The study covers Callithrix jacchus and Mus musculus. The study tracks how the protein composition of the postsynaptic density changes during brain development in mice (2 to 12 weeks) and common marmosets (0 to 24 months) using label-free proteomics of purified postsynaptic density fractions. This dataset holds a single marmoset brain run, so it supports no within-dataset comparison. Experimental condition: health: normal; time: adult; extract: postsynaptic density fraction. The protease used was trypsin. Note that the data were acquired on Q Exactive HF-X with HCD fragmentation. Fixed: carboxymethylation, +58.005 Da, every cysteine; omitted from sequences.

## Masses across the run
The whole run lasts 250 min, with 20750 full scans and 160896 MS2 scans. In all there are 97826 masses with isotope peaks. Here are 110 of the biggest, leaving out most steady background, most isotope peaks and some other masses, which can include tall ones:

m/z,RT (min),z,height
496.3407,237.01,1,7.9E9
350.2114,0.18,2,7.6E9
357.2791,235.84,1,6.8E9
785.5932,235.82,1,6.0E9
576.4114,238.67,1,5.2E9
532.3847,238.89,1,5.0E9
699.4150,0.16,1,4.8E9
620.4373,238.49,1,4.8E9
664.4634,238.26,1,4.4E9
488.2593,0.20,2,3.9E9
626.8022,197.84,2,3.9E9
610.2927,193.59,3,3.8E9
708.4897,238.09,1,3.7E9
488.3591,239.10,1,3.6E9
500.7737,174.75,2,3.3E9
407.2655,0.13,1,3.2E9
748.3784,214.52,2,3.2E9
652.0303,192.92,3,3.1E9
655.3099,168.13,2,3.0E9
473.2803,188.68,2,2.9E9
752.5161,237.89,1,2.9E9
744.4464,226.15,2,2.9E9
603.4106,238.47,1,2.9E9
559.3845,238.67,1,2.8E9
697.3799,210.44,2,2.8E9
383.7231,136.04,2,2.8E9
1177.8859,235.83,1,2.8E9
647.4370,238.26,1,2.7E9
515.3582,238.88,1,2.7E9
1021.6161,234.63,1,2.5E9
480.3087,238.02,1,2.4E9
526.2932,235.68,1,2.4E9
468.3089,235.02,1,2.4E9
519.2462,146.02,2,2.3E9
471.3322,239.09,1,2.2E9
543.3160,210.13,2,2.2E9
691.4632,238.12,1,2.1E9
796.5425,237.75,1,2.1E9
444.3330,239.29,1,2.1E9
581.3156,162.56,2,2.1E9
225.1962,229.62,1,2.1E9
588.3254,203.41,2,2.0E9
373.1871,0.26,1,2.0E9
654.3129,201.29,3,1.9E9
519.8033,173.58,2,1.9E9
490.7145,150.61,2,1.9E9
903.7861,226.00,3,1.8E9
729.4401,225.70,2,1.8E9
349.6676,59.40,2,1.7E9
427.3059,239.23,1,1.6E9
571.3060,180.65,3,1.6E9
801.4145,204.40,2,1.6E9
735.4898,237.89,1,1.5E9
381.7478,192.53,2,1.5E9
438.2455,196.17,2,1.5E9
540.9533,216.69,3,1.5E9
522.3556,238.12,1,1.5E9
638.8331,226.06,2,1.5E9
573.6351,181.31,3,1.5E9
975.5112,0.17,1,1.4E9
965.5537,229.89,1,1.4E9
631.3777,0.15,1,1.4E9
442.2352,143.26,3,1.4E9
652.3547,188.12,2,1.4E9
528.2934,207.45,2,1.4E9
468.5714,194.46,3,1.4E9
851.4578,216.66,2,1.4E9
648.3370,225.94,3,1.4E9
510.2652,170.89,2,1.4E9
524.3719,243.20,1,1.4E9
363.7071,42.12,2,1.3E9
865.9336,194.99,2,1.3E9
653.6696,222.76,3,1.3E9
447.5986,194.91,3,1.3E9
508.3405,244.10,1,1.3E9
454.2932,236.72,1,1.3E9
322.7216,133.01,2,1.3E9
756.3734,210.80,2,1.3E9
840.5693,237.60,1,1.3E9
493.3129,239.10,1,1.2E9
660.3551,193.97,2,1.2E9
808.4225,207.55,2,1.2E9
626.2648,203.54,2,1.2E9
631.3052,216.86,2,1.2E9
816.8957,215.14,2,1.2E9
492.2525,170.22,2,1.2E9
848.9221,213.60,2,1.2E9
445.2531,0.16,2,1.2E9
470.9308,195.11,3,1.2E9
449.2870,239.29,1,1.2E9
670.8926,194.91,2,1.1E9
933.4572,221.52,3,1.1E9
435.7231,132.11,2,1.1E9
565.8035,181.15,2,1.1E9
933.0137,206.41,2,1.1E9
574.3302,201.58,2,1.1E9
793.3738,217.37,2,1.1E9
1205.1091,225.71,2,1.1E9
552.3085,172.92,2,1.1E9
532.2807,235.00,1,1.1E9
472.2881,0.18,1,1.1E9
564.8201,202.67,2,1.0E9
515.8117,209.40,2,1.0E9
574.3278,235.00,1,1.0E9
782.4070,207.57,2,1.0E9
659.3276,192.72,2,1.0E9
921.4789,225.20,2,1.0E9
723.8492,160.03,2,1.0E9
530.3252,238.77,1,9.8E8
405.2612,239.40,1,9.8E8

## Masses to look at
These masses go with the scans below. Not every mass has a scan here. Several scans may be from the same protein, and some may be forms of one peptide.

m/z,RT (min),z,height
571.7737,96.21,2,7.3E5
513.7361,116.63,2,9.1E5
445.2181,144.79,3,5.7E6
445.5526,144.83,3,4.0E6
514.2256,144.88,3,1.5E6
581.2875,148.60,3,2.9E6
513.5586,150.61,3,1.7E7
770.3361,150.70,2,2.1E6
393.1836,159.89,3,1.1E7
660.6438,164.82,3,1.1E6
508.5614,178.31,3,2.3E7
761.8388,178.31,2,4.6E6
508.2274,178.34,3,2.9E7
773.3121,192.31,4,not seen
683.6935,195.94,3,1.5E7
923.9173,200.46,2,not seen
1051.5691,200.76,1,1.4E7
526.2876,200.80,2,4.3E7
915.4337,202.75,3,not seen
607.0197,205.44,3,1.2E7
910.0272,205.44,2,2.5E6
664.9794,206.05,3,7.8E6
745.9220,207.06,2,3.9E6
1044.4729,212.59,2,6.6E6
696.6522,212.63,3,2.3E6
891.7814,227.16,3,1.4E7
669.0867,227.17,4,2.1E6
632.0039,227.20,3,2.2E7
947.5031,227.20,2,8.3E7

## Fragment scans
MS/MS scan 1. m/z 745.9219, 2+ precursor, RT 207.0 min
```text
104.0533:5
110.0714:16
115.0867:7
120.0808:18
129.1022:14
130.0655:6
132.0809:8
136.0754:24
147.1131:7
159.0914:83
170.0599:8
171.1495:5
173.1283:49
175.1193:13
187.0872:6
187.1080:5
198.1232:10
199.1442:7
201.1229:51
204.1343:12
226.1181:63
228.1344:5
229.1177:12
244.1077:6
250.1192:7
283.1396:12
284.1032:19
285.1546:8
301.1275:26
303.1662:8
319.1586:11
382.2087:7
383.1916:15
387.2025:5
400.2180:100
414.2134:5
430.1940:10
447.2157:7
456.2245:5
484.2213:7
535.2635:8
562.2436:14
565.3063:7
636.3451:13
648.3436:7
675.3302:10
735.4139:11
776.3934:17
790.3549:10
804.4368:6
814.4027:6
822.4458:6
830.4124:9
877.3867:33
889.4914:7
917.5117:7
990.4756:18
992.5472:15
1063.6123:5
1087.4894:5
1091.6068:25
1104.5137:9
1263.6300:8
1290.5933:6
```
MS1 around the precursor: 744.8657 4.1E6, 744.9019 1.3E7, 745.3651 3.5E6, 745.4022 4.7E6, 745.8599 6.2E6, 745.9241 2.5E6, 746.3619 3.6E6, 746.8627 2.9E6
Peptide: HSVLGAAVSIGVPQGV [probable]
From: DnaJ homolog subfamily C member 11 (DNAJC11, F7G4V7)
Ions assigned:
y4	400.2180
imm. H	110.0714
b11	992.5472
y4-NH3	383.1916
b7	636.3451
internal-PQG	283.1396
b8	735.4139
y3-H2O	285.1546
y3	303.1662
b10-H2O	917.5117
y4-H2O	382.2087
b6	565.3063
b9	822.4458
b9-H2O	804.4368

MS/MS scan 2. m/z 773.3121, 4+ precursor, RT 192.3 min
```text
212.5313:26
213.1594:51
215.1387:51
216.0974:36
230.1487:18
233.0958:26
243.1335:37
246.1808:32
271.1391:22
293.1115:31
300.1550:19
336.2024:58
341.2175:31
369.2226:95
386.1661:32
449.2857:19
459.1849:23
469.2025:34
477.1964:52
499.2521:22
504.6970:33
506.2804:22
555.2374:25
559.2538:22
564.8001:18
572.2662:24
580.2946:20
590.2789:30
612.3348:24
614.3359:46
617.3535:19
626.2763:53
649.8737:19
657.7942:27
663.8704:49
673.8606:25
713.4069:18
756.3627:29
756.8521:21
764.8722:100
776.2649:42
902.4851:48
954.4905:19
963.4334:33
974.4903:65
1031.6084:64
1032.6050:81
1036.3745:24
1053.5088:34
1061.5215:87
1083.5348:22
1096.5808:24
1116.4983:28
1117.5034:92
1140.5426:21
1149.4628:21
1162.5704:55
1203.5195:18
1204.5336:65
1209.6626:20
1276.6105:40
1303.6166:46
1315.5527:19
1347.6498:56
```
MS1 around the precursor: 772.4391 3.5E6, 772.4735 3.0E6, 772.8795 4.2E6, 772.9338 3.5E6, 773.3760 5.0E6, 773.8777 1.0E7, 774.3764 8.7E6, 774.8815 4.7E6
Peptide: FCSHENPYLCSNECDASNPDLAHPPR [possible]
From: Netrin-G2 (Ntng2, Q8R4F1, Mus musculus), if the peptide is right
Ions assigned:
y3	369.2226
y8	902.4851
b6	776.2649
b8	1036.3745
y4	506.2804
b9	1149.4628

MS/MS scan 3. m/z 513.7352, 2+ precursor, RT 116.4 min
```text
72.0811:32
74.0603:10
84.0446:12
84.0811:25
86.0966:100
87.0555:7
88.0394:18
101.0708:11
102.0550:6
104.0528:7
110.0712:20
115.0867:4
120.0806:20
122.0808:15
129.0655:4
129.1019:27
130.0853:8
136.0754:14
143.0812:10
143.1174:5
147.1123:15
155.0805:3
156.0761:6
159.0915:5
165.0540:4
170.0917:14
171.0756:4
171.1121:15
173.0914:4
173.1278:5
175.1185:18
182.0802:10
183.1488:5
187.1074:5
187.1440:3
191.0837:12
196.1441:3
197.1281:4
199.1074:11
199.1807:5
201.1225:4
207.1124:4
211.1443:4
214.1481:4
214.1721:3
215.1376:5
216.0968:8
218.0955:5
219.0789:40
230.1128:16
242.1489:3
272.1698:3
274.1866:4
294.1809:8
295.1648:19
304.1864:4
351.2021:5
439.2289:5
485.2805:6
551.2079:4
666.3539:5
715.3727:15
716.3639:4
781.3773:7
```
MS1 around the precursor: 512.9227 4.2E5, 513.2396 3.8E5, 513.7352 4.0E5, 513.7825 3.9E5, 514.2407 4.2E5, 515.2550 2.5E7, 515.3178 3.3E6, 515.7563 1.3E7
Peptide: NMDNLYTR [probable]
From: Netrin-G2 (Ntng2, Q8R4F1, Mus musculus)
Ions assigned:
imm. L/I	86.0966
imm. D	88.0394
y1	175.1185
imm. Y	136.0754
imm. T	74.0603
y6	781.3773
imm. M	104.0528
a1	87.0555
y3	439.2289
a2	218.0955
y5	666.3539

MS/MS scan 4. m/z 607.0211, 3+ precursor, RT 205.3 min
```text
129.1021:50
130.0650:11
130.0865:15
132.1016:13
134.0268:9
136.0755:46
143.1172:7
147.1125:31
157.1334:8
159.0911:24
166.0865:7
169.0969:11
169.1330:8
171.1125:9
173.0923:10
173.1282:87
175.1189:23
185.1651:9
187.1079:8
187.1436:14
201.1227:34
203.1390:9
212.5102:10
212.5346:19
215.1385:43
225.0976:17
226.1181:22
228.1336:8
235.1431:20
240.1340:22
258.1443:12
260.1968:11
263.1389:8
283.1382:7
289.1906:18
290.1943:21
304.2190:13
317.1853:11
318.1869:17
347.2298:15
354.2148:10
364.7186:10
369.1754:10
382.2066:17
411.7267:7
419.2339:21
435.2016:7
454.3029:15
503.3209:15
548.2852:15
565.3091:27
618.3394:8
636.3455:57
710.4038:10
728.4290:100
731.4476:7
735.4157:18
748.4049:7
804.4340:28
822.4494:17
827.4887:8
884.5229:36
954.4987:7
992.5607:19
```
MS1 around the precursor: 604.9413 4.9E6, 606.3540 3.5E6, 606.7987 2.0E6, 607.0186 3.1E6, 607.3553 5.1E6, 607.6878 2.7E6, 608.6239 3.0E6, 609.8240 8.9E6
Relative to scan 1, the neutral mass is about 328.21 Da heavier. Recurring here: that scan's b6, b7, b8, b9 and b11. Moved by the same mass: that scan's y4 to 728.4290 (y7 here).
Peptide: HSVLGAAVSIGVPQGVSLK [confident]
From: DnaJ homolog subfamily C member 11 (DNAJC11, F7G4V7)
Ions assigned:
y7	728.4290
internal-SI-CO	173.1282
b7	636.3455
y1-H2O	129.1021
y4-NH3++	215.1385
y9	884.5229
internal-SI	201.1227
y1	147.1125
b9-H2O	804.4340
b6	565.3091
internal-AVS-H2O	240.1340
internal-PQ	226.1181
b4-H2O	419.2339
b11	992.5607
b8	735.4157
internal-GVPQ	382.2066
b9	822.4494
b2	225.0976
y5	503.3209
y3	347.2298
y1-NH3	130.0865
internal-AVS	258.1443
y2	260.1968
internal-SV-H2O	169.0969
y7++	364.7186
internal-LG	171.1125
internal-SV	187.1079
b7-H2O	618.3394
y8	827.4887
internal-PQG	283.1382
b9++	411.7267
internal-LG-CO	143.1172

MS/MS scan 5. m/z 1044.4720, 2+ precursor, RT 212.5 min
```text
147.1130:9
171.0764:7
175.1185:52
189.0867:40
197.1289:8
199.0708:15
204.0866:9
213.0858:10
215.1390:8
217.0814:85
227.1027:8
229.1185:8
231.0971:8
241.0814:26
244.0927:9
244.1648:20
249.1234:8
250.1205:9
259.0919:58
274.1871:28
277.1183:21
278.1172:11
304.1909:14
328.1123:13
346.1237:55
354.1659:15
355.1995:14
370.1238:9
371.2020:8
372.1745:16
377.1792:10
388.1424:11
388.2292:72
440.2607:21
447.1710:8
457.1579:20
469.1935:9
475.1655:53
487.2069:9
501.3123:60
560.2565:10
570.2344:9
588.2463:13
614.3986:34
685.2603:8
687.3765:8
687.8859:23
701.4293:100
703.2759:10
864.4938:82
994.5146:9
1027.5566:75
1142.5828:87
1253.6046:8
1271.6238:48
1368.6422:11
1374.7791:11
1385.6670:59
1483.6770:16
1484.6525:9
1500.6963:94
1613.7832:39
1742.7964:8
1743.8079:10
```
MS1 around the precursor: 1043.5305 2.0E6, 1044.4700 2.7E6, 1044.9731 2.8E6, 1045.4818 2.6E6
Peptide: SEEELDNEDYYSLLNVR [confident]
From: DnaJ homolog subfamily C member 11 (DNAJC11, F7G4V7)
Ions assigned:
y6	701.4293
y12	1500.6963
y9	1142.5828
b2	217.0814
y7	864.4938
y8	1027.5566
y3	388.2292
y4	501.3123
y11	1385.6670
internal-EE	259.0919
b3	346.1237
b4	475.1655
y1	175.1185
y10	1271.6238
a2	189.0867
y13	1613.7832
y5	614.3986
y2	274.1871
internal-EE-H2O	241.0814
b4-H2O	457.1579
y12-NH3	1483.6770
internal-EEL	372.1745
internal-EEL-H2O	354.1659
b2-H2O	199.0708
b3-H2O	328.1123
b5	588.2463
y11-NH3	1368.6422
b6	703.2759
a5	560.2565
b5-H2O	570.2344
internal-NE	244.0927
a4	447.1710
internal-LD	229.1185
y10-H2O	1253.6046
internal-EE-CO	231.0971
b6-H2O	685.2603
y3-NH3	371.2020

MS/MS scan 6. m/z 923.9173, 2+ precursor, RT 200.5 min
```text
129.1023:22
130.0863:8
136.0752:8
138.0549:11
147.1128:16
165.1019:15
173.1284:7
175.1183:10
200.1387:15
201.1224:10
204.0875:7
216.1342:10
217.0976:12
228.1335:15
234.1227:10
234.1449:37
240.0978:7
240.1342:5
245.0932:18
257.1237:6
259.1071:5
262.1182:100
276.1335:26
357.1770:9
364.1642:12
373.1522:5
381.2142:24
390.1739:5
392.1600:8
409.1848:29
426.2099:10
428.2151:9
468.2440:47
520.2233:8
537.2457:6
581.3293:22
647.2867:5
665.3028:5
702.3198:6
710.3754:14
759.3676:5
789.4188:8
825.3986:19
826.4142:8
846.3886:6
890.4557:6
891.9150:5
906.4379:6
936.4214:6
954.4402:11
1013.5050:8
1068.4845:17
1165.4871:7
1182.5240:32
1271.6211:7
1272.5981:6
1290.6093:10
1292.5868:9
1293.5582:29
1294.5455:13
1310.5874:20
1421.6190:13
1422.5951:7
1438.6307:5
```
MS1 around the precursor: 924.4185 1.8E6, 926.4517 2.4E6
Peptide: FNFQQNNEDELSFSK [confident]
From: Rho guanine nucleotide exchange factor 7 (ARHGEF7, F7CQS6)
Ions assigned:
b2	262.1182
y4	468.2440
y2	234.1449
y10	1182.5240
b3	409.1848
y11-NH3	1293.5582
internal-FQ	276.1335
y3	381.2142
y1-H2O	129.1023
y5	581.3293
y11	1310.5874
y7	825.3986
b2-NH3	245.0932
y9	1068.4845
y1	147.1128
y6	710.3754
y12-NH3	1421.6190
y8	954.4402
internal-LS	201.1224
a2	234.1227
y2-H2O	216.1342
y11-H2O	1292.5868
b3-NH3	392.1600
y1-NH3	130.0863
b4-NH3	520.2233
internal-LS-CO	173.1284
internal-QQ	257.1237
b4	537.2457
y8-H2O	936.4214
internal-NFQ	390.1739
y12	1438.6307
b5	665.3028
b5-H2O	647.2867

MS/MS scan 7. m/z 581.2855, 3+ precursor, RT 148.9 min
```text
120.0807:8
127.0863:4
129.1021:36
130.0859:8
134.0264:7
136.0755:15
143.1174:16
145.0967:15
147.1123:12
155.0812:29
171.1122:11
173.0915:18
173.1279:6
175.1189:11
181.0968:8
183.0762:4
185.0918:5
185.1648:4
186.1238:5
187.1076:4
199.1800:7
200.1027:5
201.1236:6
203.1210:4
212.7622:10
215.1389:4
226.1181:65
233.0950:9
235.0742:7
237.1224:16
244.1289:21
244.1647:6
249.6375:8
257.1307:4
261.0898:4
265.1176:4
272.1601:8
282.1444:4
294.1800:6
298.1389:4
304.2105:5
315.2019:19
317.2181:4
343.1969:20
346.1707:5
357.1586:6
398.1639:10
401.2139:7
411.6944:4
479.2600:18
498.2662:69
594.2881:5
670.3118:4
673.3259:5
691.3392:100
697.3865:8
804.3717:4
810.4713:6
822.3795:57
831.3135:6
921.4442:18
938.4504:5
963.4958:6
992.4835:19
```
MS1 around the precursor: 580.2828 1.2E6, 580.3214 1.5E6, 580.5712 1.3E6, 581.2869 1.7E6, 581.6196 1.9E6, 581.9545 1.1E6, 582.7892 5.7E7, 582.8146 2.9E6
Peptide: VKVEPSGITCGDPPER [probable]
From: Netrin-G2 (Ntng2, Q8R4F1, Mus musculus)
Ions assigned:
y4	498.2662
y1	175.1189
y4++	249.6375
b7	697.3865
y3	401.2139
b8	810.4713
y6	670.3118

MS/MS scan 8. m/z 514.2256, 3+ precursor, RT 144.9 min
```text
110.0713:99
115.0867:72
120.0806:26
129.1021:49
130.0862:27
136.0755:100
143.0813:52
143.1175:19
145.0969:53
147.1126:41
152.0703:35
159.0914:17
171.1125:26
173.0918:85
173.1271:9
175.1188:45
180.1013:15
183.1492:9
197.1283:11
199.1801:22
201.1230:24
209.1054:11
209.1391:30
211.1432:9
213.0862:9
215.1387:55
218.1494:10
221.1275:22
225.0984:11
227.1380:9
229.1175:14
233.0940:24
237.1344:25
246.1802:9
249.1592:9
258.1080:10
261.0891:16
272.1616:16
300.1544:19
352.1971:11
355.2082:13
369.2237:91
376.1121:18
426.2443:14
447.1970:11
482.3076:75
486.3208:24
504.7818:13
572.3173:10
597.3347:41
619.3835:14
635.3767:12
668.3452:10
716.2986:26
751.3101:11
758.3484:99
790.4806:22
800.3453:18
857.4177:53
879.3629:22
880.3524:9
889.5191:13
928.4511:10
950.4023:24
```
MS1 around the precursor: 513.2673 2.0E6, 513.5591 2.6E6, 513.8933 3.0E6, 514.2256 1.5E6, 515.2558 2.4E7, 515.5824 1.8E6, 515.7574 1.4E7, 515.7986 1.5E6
Peptide: AAADLM(+15.99)AYCEAHAK via the M+2 peak [confident]
From: Guanine nucleotide-binding protein G(I)/G(S)/G(O) subunit gamma-2 (Gng2, P63213, Mus musculus)
Ions assigned:
imm. Y	136.0755
imm. H	110.0713
a2	115.0867
b2	143.0813
y1-H2O	129.1021
y1	147.1126
y1-NH3	130.0862
y6	716.2986
y8	950.4023
y2-NH3	201.1230
y7	879.3629
internal-ADL	300.1544
y4	426.2443
y3	355.2082
y2	218.1494
internal-AAD	258.1080

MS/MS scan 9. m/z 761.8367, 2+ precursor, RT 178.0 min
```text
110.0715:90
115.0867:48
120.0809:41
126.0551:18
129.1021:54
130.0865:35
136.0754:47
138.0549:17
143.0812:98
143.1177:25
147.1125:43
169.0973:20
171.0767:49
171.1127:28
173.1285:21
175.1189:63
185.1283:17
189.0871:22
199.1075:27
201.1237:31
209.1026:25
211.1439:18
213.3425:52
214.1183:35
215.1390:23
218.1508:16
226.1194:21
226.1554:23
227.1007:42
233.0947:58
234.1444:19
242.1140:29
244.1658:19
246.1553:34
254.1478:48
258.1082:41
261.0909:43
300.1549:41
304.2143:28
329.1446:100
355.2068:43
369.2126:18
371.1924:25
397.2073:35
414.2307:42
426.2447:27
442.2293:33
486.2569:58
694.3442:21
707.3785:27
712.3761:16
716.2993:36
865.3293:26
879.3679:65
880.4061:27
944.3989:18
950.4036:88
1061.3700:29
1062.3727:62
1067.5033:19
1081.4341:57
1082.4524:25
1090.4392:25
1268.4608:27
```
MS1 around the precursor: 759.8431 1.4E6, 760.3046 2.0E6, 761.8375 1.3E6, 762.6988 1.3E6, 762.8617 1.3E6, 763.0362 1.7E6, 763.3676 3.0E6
Peptide: AAADLMAYCEAHAK [confident]
From: Guanine nucleotide-binding protein G(I)/G(S)/G(O) subunit gamma-2 (Gng2, P63213, Mus musculus)
Ions assigned:
b4	329.1446
b2	143.0812
imm. H	110.0715
y8	950.4036
y7	879.3679
y9	1081.4341
y1-H2O	129.1021
a2	115.0867
imm. Y	136.0754
y1	147.1125
y3	355.2068
a5	414.2307
internal-AAD	258.1082
internal-ADL	300.1549
y6	716.2993
b3	214.1183
y1-NH3	130.0865
b5	442.2293
y2-NH3	201.1237
y4	426.2447
internal-AADL	371.1924
y2	218.1508

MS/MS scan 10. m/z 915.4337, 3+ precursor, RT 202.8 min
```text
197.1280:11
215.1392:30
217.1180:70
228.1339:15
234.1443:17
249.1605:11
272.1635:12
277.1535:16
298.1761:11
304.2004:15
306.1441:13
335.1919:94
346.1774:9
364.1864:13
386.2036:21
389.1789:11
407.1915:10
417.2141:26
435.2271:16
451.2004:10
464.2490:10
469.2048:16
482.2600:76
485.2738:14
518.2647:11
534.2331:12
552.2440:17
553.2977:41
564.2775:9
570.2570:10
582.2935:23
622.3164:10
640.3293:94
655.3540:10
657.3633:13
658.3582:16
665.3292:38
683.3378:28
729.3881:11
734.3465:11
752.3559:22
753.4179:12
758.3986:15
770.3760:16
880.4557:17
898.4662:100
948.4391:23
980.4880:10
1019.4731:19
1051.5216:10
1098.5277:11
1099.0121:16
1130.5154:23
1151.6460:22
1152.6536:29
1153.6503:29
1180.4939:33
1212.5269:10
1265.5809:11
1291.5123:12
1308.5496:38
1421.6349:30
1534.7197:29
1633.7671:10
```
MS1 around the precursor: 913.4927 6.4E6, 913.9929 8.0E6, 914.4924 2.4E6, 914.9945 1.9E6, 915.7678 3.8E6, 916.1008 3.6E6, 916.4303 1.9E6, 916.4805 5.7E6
Peptide: TLGNVTYM(+15.99)SQVLIQCAGSEEKNER [probable]
From: Rho guanine nucleotide exchange factor 7 (ARHGEF7, F7CQS6)
Ions assigned:
y11	1308.5496
y10	1180.4939
y12	1421.6349
b2	215.1392
y13	1534.7197
y8	948.4391
y19++	1130.5154
b4	386.2036
y9	1019.4731
b5	485.2738
internal-VTY	364.1864
y11-NH3	1291.5123
b3	272.1635
b2-H2O	197.1280
y22++	1265.5809
internal-VTY-H2O	346.1774

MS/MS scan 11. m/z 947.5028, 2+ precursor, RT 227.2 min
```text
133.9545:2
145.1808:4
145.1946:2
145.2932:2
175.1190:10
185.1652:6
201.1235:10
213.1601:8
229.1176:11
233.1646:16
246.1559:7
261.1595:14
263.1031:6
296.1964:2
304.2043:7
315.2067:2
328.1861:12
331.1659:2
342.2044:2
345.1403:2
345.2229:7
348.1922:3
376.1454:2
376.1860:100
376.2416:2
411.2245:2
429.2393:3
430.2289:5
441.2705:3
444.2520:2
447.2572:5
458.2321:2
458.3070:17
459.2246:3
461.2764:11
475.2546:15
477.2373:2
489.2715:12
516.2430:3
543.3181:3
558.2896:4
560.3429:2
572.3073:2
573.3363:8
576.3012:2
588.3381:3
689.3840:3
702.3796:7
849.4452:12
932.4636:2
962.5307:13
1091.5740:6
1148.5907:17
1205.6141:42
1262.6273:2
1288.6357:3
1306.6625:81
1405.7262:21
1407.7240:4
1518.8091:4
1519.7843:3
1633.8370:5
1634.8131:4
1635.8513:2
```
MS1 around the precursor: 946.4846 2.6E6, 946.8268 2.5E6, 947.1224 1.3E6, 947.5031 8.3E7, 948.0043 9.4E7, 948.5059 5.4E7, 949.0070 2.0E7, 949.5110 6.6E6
Peptide: LFDLVRRMLEYDPAR [confident]
From: Dual specificity protein kinase CLK4 (Clk4, O35493, Mus musculus)
Ions assigned:
b3	376.1860
y10	1306.6625
y11	1405.7262
a2	233.1646
internal-FDLV	475.2546
b2	261.1595
internal-DLV	328.1861
b4	489.2715
internal-DL	229.1176
a4	461.2764
y1	175.1190
internal-DL-CO	201.1235
internal-LV	213.1601
y2	246.1559
internal-FD	263.1031
internal-LV-CO	185.1652
y13	1633.8370
y12	1518.8091
y10-H2O	1288.6357
a3	348.1922
b5	588.3381
internal-VRRM	543.3181
a5	560.3429
y4	458.2321
internal-RRM	444.2520

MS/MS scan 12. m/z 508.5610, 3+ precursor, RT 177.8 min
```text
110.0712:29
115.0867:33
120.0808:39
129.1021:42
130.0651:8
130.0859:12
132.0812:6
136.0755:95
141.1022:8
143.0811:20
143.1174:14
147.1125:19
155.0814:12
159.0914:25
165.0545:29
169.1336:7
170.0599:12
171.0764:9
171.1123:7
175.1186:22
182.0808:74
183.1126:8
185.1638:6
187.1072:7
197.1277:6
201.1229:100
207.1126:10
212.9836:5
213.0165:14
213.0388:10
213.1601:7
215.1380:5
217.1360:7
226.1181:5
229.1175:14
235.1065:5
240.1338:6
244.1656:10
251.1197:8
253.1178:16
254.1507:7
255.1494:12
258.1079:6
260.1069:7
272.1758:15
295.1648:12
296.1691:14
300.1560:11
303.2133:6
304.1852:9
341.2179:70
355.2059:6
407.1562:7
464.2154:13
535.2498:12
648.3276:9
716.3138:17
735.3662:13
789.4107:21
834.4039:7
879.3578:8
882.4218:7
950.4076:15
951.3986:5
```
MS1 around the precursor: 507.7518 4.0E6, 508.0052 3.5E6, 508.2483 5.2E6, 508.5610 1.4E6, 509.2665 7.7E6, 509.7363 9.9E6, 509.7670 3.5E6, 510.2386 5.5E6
Peptide: AAADLMAYCEAHAK via the M+1 peak [likely]
From: Guanine nucleotide-binding protein G(I)/G(S)/G(O) subunit gamma-2 (Gng2, P63213, Mus musculus), if the peptide is right
Ions assigned:
y2-NH3	201.1229
imm. Y	136.0755
y1-H2O	129.1021
a2	115.0867
imm. H	110.0712
b2	143.0811
y1	147.1125
y6	716.3138
y8	950.4076
y1-NH3	130.0859
internal-ADL	300.1560
y7	879.3578
internal-AAD	258.1079
y3	355.2059

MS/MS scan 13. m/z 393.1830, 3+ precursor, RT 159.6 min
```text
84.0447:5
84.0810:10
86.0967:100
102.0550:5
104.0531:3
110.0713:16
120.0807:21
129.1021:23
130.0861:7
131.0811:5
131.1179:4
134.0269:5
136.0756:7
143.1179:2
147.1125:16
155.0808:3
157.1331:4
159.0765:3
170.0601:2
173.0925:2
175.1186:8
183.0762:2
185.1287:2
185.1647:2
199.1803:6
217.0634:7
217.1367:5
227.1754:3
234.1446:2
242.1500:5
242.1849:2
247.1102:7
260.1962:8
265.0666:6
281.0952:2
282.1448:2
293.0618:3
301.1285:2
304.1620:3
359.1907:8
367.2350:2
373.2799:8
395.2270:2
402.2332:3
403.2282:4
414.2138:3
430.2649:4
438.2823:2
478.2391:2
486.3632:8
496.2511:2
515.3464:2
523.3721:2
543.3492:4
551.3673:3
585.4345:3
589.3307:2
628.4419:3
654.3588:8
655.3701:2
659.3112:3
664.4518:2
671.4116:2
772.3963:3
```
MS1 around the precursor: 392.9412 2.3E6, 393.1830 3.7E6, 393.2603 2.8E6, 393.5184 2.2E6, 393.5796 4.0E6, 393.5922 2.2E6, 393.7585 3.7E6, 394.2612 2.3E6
Peptide: LCMLYHPDK [confident]
From: DnaJ homolog subfamily C member 11 (DNAJC11, F7G4V7)
Ions assigned:
imm. L/I	86.0967
y1-H2O	129.1021
imm. H	110.0713
y1	147.1125
imm. K-NH3	84.0810
y3	359.1907
y1-NH3	130.0861
a2	247.1102
imm. Y	136.0756
internal-CM-CO	265.0666
internal-LYH	414.2138
imm. M	104.0531
y6	772.3963
internal-CM	293.0618
y5	659.3112
internal-YH	301.1285
y4	496.2511
y4-H2O	478.2391

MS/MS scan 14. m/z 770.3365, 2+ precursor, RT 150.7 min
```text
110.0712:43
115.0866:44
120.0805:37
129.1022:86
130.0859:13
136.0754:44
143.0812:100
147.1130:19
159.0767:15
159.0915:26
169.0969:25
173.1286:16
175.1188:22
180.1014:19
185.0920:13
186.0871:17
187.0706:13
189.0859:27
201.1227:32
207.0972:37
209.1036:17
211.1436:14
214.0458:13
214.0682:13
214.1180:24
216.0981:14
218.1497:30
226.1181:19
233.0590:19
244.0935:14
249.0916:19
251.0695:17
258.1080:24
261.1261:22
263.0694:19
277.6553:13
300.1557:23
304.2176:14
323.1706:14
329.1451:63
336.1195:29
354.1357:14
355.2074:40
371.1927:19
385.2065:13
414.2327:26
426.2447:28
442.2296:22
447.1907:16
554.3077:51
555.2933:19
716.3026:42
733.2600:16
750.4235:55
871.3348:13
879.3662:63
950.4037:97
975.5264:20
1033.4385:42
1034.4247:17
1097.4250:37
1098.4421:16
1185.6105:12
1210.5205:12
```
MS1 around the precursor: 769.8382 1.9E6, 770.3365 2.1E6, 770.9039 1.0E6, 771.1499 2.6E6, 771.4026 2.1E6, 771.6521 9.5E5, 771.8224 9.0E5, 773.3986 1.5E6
Peptide: AAADLM(+15.99)AYCEAHAK via the M+1 peak [confident]
From: Guanine nucleotide-binding protein G(I)/G(S)/G(O) subunit gamma-2 (Gng2, P63213, Mus musculus)
Ions assigned:
b2	143.0812
y8	950.4037
y1-H2O	129.1022
b4	329.1451
y7	879.3662
imm. Y	136.0754
a2	115.0866
imm. H	110.0712
y9-CH4SO	1033.4385
y6	716.3026
y3	355.2074
y2-NH3	201.1227
y2	218.1497
y4	426.2447
a5	414.2327
internal-AAD	258.1080
b3	214.1180
internal-ADL	300.1557
internal-LM(+15.99)	261.1261
b5	442.2296
y5	555.2933
y1	147.1130
internal-AADL	371.1927
internal-AH	209.1036
internal-ADLM(+15.99)	447.1907
internal-AD-CO	159.0767
internal-AD	187.0706
y1-NH3	130.0859
y10	1210.5205

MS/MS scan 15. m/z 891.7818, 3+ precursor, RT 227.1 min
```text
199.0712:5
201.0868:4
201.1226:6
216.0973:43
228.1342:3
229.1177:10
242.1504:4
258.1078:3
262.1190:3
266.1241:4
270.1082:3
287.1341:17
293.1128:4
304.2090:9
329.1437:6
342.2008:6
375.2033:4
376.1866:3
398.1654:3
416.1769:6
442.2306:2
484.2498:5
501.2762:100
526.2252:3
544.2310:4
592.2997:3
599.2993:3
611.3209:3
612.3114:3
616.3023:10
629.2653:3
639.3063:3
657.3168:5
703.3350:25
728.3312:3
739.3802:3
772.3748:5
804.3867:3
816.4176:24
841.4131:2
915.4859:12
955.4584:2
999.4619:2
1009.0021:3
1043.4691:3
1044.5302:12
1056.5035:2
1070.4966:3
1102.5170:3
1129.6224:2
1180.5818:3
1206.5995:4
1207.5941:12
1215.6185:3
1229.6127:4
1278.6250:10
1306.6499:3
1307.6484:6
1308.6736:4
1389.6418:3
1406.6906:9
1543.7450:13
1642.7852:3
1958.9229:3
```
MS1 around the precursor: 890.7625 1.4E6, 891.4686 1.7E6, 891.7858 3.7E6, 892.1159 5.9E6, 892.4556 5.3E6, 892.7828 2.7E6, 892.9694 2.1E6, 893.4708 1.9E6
Peptide: SQAEQLFNLVHQAYEVLSDPQTR [confident]
From: DnaJ homolog subfamily C member 11 (DNAJC11, F7G4V7)
Ions assigned:
y4	501.2762
b2	216.0973
y6	703.3350
y7	816.4176
b3	287.1341
y13	1543.7450
y9	1044.5302
y8	915.4859
y10	1207.5941
internal-EV	229.1177
y11	1278.6250
y5	616.3023
y12	1406.6906
internal-QAE	329.1437
b4	416.1769
internal-LS	201.1226
internal-EVL	342.2008
y13++	772.3748
y4-NH3	484.2498
b2-NH3	199.0712
b6	657.3168
b5	544.2310
internal-LFN	375.2033
y21++	1229.6127
internal-AE	201.0868
internal-HQ	266.1241
internal-QL	242.1504
internal-YE	293.1128
internal-FN	262.1190
y17++	1009.0021
b6-H2O	639.3063
b7	804.3867
internal-NL	228.1342
b3-NH3	270.1082
internal-EQ	258.1078
b5-H2O	526.2252
b4-H2O	398.1654
internal-AEQL	442.2306

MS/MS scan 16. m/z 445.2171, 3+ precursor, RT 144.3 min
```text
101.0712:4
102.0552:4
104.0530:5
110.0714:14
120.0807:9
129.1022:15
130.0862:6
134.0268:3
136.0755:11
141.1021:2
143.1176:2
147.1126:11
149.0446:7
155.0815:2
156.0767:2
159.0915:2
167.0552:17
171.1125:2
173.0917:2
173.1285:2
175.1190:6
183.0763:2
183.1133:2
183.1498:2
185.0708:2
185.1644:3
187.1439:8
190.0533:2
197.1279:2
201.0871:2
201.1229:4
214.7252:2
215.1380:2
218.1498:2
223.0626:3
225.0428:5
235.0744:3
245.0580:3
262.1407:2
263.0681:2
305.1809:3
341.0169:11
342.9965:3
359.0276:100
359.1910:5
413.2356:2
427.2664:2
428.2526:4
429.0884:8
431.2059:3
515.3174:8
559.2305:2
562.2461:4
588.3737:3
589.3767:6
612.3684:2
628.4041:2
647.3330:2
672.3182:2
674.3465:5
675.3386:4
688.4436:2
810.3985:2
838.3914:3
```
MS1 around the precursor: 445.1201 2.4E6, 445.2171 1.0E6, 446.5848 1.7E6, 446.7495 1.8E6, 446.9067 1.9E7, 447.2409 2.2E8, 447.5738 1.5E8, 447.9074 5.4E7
Peptide: RLCMLYHPDK [confident]
From: DnaJ homolog subfamily C member 11 (DNAJC11, F7G4V7)
Ions assigned:
y1-H2O	129.1022
imm. H	110.0714
imm. Y	136.0755
y1	147.1126
y1-NH3	130.0862
imm. M	104.0530
y3	359.1910
b4	562.2461
b6	838.3914
b3	431.2059
a6	810.3985
y2	262.1407

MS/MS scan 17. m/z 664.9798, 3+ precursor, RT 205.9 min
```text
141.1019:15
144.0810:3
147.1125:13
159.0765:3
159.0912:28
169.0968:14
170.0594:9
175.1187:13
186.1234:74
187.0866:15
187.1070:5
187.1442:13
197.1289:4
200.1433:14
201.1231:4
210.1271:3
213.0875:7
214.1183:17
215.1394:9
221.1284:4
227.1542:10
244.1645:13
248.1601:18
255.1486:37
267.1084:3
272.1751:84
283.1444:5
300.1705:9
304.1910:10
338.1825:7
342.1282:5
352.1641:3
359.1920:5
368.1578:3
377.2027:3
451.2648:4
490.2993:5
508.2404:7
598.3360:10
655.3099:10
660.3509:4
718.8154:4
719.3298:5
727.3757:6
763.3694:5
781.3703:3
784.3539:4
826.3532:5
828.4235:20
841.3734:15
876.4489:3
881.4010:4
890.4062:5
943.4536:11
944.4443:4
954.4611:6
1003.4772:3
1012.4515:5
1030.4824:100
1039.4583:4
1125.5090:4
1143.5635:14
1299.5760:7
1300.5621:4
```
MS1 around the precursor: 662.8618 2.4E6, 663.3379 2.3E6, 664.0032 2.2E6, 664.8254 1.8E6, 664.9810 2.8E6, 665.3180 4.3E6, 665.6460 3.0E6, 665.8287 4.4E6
Peptide: NVLTEHSEELGEFMETK [confident]
From: Rho guanine nucleotide exchange factor 7 (ARHGEF7, F7CQS6)
Ions assigned:
a2	186.1234
y2	248.1601
b2	214.1183
y7	841.3734
y1	147.1125
y5	655.3099
y11	1299.5760
y4	508.2404
y8	954.4611
b7-H2O	763.3694
y15++	890.4062
y3-H2O	359.1920
y6	784.3539
y15-H2O++	881.4010
b9	1039.4583
y12++	718.8154
internal-TEH	368.1578
y3	377.2027

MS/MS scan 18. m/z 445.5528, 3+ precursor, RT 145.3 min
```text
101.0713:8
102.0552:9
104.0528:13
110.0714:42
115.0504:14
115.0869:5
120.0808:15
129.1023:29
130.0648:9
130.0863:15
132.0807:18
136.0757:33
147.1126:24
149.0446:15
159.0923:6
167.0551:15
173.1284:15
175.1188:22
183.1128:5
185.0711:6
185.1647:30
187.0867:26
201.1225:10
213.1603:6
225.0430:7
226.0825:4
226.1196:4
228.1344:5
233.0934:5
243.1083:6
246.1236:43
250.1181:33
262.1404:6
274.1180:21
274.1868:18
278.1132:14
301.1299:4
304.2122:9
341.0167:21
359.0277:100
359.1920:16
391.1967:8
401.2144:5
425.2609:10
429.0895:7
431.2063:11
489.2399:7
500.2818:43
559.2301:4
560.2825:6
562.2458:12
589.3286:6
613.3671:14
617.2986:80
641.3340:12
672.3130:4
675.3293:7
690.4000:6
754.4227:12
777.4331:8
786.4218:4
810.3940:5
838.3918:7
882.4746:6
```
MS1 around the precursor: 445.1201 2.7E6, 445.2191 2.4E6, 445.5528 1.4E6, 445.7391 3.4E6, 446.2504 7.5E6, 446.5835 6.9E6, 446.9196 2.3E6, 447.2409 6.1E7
Peptide: RLCMLYHPDK via the M+1 peak [probable]
From: DnaJ homolog subfamily C member 11 (DNAJC11, F7G4V7)
Ions assigned:
imm. H	110.0714
imm. Y	136.0757
y1-H2O	129.1023
y1	147.1126
y3	359.1920
y1-NH3	130.0863
imm. M	104.0528
b4	562.2458
b3	431.2063
b6	838.3918
b5	675.3293
y2	262.1404
a6	810.3940

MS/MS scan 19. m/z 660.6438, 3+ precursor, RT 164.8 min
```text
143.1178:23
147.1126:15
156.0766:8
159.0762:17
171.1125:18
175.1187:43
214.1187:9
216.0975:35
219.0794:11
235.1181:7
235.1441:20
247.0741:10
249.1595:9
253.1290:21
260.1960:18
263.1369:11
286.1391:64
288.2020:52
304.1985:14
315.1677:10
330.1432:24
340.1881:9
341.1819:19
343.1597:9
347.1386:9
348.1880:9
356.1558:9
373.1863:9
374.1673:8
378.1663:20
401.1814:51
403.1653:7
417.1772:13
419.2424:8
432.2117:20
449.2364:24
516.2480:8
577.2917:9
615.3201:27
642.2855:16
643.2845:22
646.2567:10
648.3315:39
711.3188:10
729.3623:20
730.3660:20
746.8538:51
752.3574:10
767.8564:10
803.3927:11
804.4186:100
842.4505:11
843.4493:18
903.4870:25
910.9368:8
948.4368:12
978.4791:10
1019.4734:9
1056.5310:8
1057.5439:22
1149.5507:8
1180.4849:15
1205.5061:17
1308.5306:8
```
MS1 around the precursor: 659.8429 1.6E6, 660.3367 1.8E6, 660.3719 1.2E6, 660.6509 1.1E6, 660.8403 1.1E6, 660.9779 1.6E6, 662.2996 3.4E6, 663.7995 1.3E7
Against scan 10, the neutral mass is about 764.37 Da lighter. Shared peaks include that scan's y8, y9 and y10.
Peptide: MSQVLIQCAGSEEKNER [confident]
From: Rho guanine nucleotide exchange factor 7 (ARHGEF7, F7CQS6)
Ions assigned:
y3-NH3	401.1814
y1	175.1187
y10	1180.4849
y8	948.4368
b2	219.0794
y13++	767.8564
y12++	711.3188
y9	1019.4734
b3	347.1386

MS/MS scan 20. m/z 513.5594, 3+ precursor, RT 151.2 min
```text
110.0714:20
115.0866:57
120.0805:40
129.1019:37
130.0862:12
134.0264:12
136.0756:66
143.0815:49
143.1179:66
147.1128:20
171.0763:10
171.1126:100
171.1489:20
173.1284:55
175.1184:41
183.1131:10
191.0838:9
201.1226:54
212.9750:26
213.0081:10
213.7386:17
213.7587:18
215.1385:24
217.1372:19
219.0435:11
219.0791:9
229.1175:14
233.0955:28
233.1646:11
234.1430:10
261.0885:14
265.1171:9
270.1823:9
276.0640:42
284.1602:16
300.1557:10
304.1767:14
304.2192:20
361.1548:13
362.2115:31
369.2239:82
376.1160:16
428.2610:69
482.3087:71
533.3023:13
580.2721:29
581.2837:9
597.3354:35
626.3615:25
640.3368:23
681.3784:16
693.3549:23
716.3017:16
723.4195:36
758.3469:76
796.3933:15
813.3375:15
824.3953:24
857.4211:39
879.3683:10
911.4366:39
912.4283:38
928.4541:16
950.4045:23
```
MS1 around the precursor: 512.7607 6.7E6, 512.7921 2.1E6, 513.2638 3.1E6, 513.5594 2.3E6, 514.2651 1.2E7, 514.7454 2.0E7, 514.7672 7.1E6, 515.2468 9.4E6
Against scan 9, the neutral mass is about 16.00 Da heavier. Shared peaks include scan 9's b2, y1, y6, y7 and y8.
Peptide: AAADLM(+15.99)AYCEAHAK [probable]
From: Guanine nucleotide-binding protein G(I)/G(S)/G(O) subunit gamma-2 (Gng2, P63213, Mus musculus)
Ions assigned:
imm. Y	136.0756
a2	115.0866
y2-NH3	201.1226
b2	143.0815
y1-H2O	129.1019
y8	950.4045
imm. H	110.0714
y1	147.1128
y6	716.3017
y1-NH3	130.0862
y7	879.3683
Further peaks fit a co-eluting peptide: LSMINTMSK (2+, m/z 512.76): y2 234.1430, y5 580.2721, y6 693.3549, y7 824.3953, y8 911.4366

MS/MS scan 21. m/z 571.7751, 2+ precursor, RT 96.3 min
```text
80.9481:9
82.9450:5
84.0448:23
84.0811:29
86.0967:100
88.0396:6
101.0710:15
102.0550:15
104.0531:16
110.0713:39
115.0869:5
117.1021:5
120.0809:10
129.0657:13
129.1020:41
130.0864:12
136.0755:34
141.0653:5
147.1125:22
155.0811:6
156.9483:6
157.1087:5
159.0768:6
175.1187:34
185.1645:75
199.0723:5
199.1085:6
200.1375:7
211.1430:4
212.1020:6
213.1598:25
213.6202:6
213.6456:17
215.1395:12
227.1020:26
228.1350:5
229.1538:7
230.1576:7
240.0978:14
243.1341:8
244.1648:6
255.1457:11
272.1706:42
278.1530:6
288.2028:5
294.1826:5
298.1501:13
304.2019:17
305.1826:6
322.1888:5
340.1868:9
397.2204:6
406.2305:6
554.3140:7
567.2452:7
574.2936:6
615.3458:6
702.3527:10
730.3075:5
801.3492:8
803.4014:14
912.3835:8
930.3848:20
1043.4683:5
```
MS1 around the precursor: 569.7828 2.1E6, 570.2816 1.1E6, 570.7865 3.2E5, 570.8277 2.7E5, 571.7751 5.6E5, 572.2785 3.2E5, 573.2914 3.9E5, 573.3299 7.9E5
Peptide: VIEAYCTSAK [confident]
From: Rho guanine nucleotide exchange factor 7 (ARHGEF7, F7CQS6)
Ions assigned:
imm. L/I	86.0967
a2	185.1645
y1-H2O	129.1020
imm. Y	136.0755
imm. K-NH3	84.0811
b2	213.1598
imm. E-H2O	84.0448
y1	147.1125
y8	930.3848
imm. E	102.0550
y1-NH3	130.0864
y8-H2O	912.3835
y7	801.3492
y5	567.2452
y2-H2O	200.1375
y3	305.1826
y4	406.2305
y9	1043.4683
y6	730.3075

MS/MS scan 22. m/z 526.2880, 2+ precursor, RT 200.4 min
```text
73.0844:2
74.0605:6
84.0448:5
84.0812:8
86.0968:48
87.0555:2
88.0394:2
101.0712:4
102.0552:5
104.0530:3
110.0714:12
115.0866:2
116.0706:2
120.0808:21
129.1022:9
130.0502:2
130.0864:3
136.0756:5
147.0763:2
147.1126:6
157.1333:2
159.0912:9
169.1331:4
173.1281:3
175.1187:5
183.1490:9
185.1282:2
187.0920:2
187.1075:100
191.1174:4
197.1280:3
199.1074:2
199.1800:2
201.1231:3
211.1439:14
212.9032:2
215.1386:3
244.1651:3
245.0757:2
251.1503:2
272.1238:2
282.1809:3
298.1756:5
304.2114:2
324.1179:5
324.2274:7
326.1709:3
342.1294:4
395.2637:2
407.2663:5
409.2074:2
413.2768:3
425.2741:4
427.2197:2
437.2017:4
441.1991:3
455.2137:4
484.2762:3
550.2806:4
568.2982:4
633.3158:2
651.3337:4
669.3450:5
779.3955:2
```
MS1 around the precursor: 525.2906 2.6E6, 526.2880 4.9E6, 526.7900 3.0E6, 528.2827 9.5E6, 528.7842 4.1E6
Peptide: EDPLLTPVPA [confident]
From: Guanine nucleotide-binding protein G(I)/G(S)/G(O) subunit gamma-2 (Gng2, P63213, Mus musculus)
Ions assigned:
y2	187.1075
imm. L/I	86.0968
internal-PL	211.1439
internal-PL-CO	183.1490
internal-PLL	324.2274
imm. T	74.0605
a1	102.0552
imm. E-H2O	84.0448
b3-H2O	324.1179
b6	669.3450
internal-TPV	298.1756
b4	455.2137
b5	568.2982
b6-H2O	651.3337
b4-H2O	437.2017
internal-PV-CO	169.1331
b3	342.1294
internal-PLLT	425.2741
internal-PV	197.1280
internal-LT	215.1386
y5	484.2762
internal-DPL	326.1709
a4	427.2197
internal-TP	199.1074
imm. D	88.0394
b2	245.0757

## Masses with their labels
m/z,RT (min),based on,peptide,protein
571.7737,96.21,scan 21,VIEAYCTSAK,ARHGEF7
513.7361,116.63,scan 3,NMDNLYTR,Ntng2
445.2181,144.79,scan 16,RLCMLYHPDK,DNAJC11
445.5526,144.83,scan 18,RLCMLYHPDK via the M+1 peak,DNAJC11
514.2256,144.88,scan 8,AAADLM(+15.99)AYCEAHAK via the M+2 peak,Gng2
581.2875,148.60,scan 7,VKVEPSGITCGDPPER,Ntng2
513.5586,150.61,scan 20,AAADLM(+15.99)AYCEAHAK,Gng2
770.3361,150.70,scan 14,AAADLM(+15.99)AYCEAHAK via the M+1 peak,Gng2
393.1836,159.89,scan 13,LCMLYHPDK,DNAJC11
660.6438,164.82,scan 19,MSQVLIQCAGSEEKNER,ARHGEF7
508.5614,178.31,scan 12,AAADLMAYCEAHAK via the M+1 peak (uncertain),"Gng2, if the peptide is right"
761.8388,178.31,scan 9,AAADLMAYCEAHAK,Gng2
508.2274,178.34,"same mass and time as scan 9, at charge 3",AAADLMAYCEAHAK,Gng2
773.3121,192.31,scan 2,FCSHENPYLCSNECDASNPDLAHPPR (uncertain),"Ntng2, if the peptide is right"
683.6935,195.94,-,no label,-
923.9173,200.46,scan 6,FNFQQNNEDELSFSK,ARHGEF7
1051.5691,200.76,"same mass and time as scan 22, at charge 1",EDPLLTPVPA,Gng2
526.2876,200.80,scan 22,EDPLLTPVPA,Gng2
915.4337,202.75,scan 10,TLGNVTYM(+15.99)SQVLIQCAGSEEKNER,ARHGEF7
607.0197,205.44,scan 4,HSVLGAAVSIGVPQGVSLK,DNAJC11
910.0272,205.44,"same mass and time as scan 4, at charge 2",HSVLGAAVSIGVPQGVSLK,DNAJC11
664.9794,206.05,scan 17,NVLTEHSEELGEFMETK,ARHGEF7
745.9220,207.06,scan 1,HSVLGAAVSIGVPQGV,DNAJC11
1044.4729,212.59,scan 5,SEEELDNEDYYSLLNVR,DNAJC11
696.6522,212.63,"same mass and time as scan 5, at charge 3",SEEELDNEDYYSLLNVR,DNAJC11
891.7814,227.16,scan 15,SQAEQLFNLVHQAYEVLSDPQTR,DNAJC11
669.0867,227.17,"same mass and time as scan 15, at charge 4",SQAEQLFNLVHQAYEVLSDPQTR,DNAJC11
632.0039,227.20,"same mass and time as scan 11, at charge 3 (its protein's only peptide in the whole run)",LFDLVRRMLEYDPAR,Clk4 (rests on one peptide)
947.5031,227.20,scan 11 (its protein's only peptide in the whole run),LFDLVRRMLEYDPAR,Clk4 (rests on one peptide)

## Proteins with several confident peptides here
- Scans 1, 4, 5, 13, 15, 16 and 18: 6 peptides of DnaJ homolog subfamily C member 11 (DNAJC11, F7G4V7). These scans cover residues 6-22, 36-45, 53-75 and 346-364 of its 559 residues.
- Scans 3 and 7: 2 peptides of Netrin-G2 (Ntng2, Q8R4F1, Mus musculus). These scans cover residues 52-67 and 229-236 of its 589 residues. Scan 2 may belong here too.
- Scans 6, 10, 17, 19 and 21: 5 peptides of Rho guanine nucleotide exchange factor 7 (ARHGEF7, F7CQS6). These scans cover residues 172-186, 352-368, 455-478 and 695-704 of its 862 residues.
- Scans 8, 9, 14, 20 and 22: 2 peptides of Guanine nucleotide-binding protein G(I)/G(S)/G(O) subunit gamma-2 (Gng2, P63213, Mus musculus). These scans cover residues 33-56 of its 71 residues. Scan 12 may belong here too.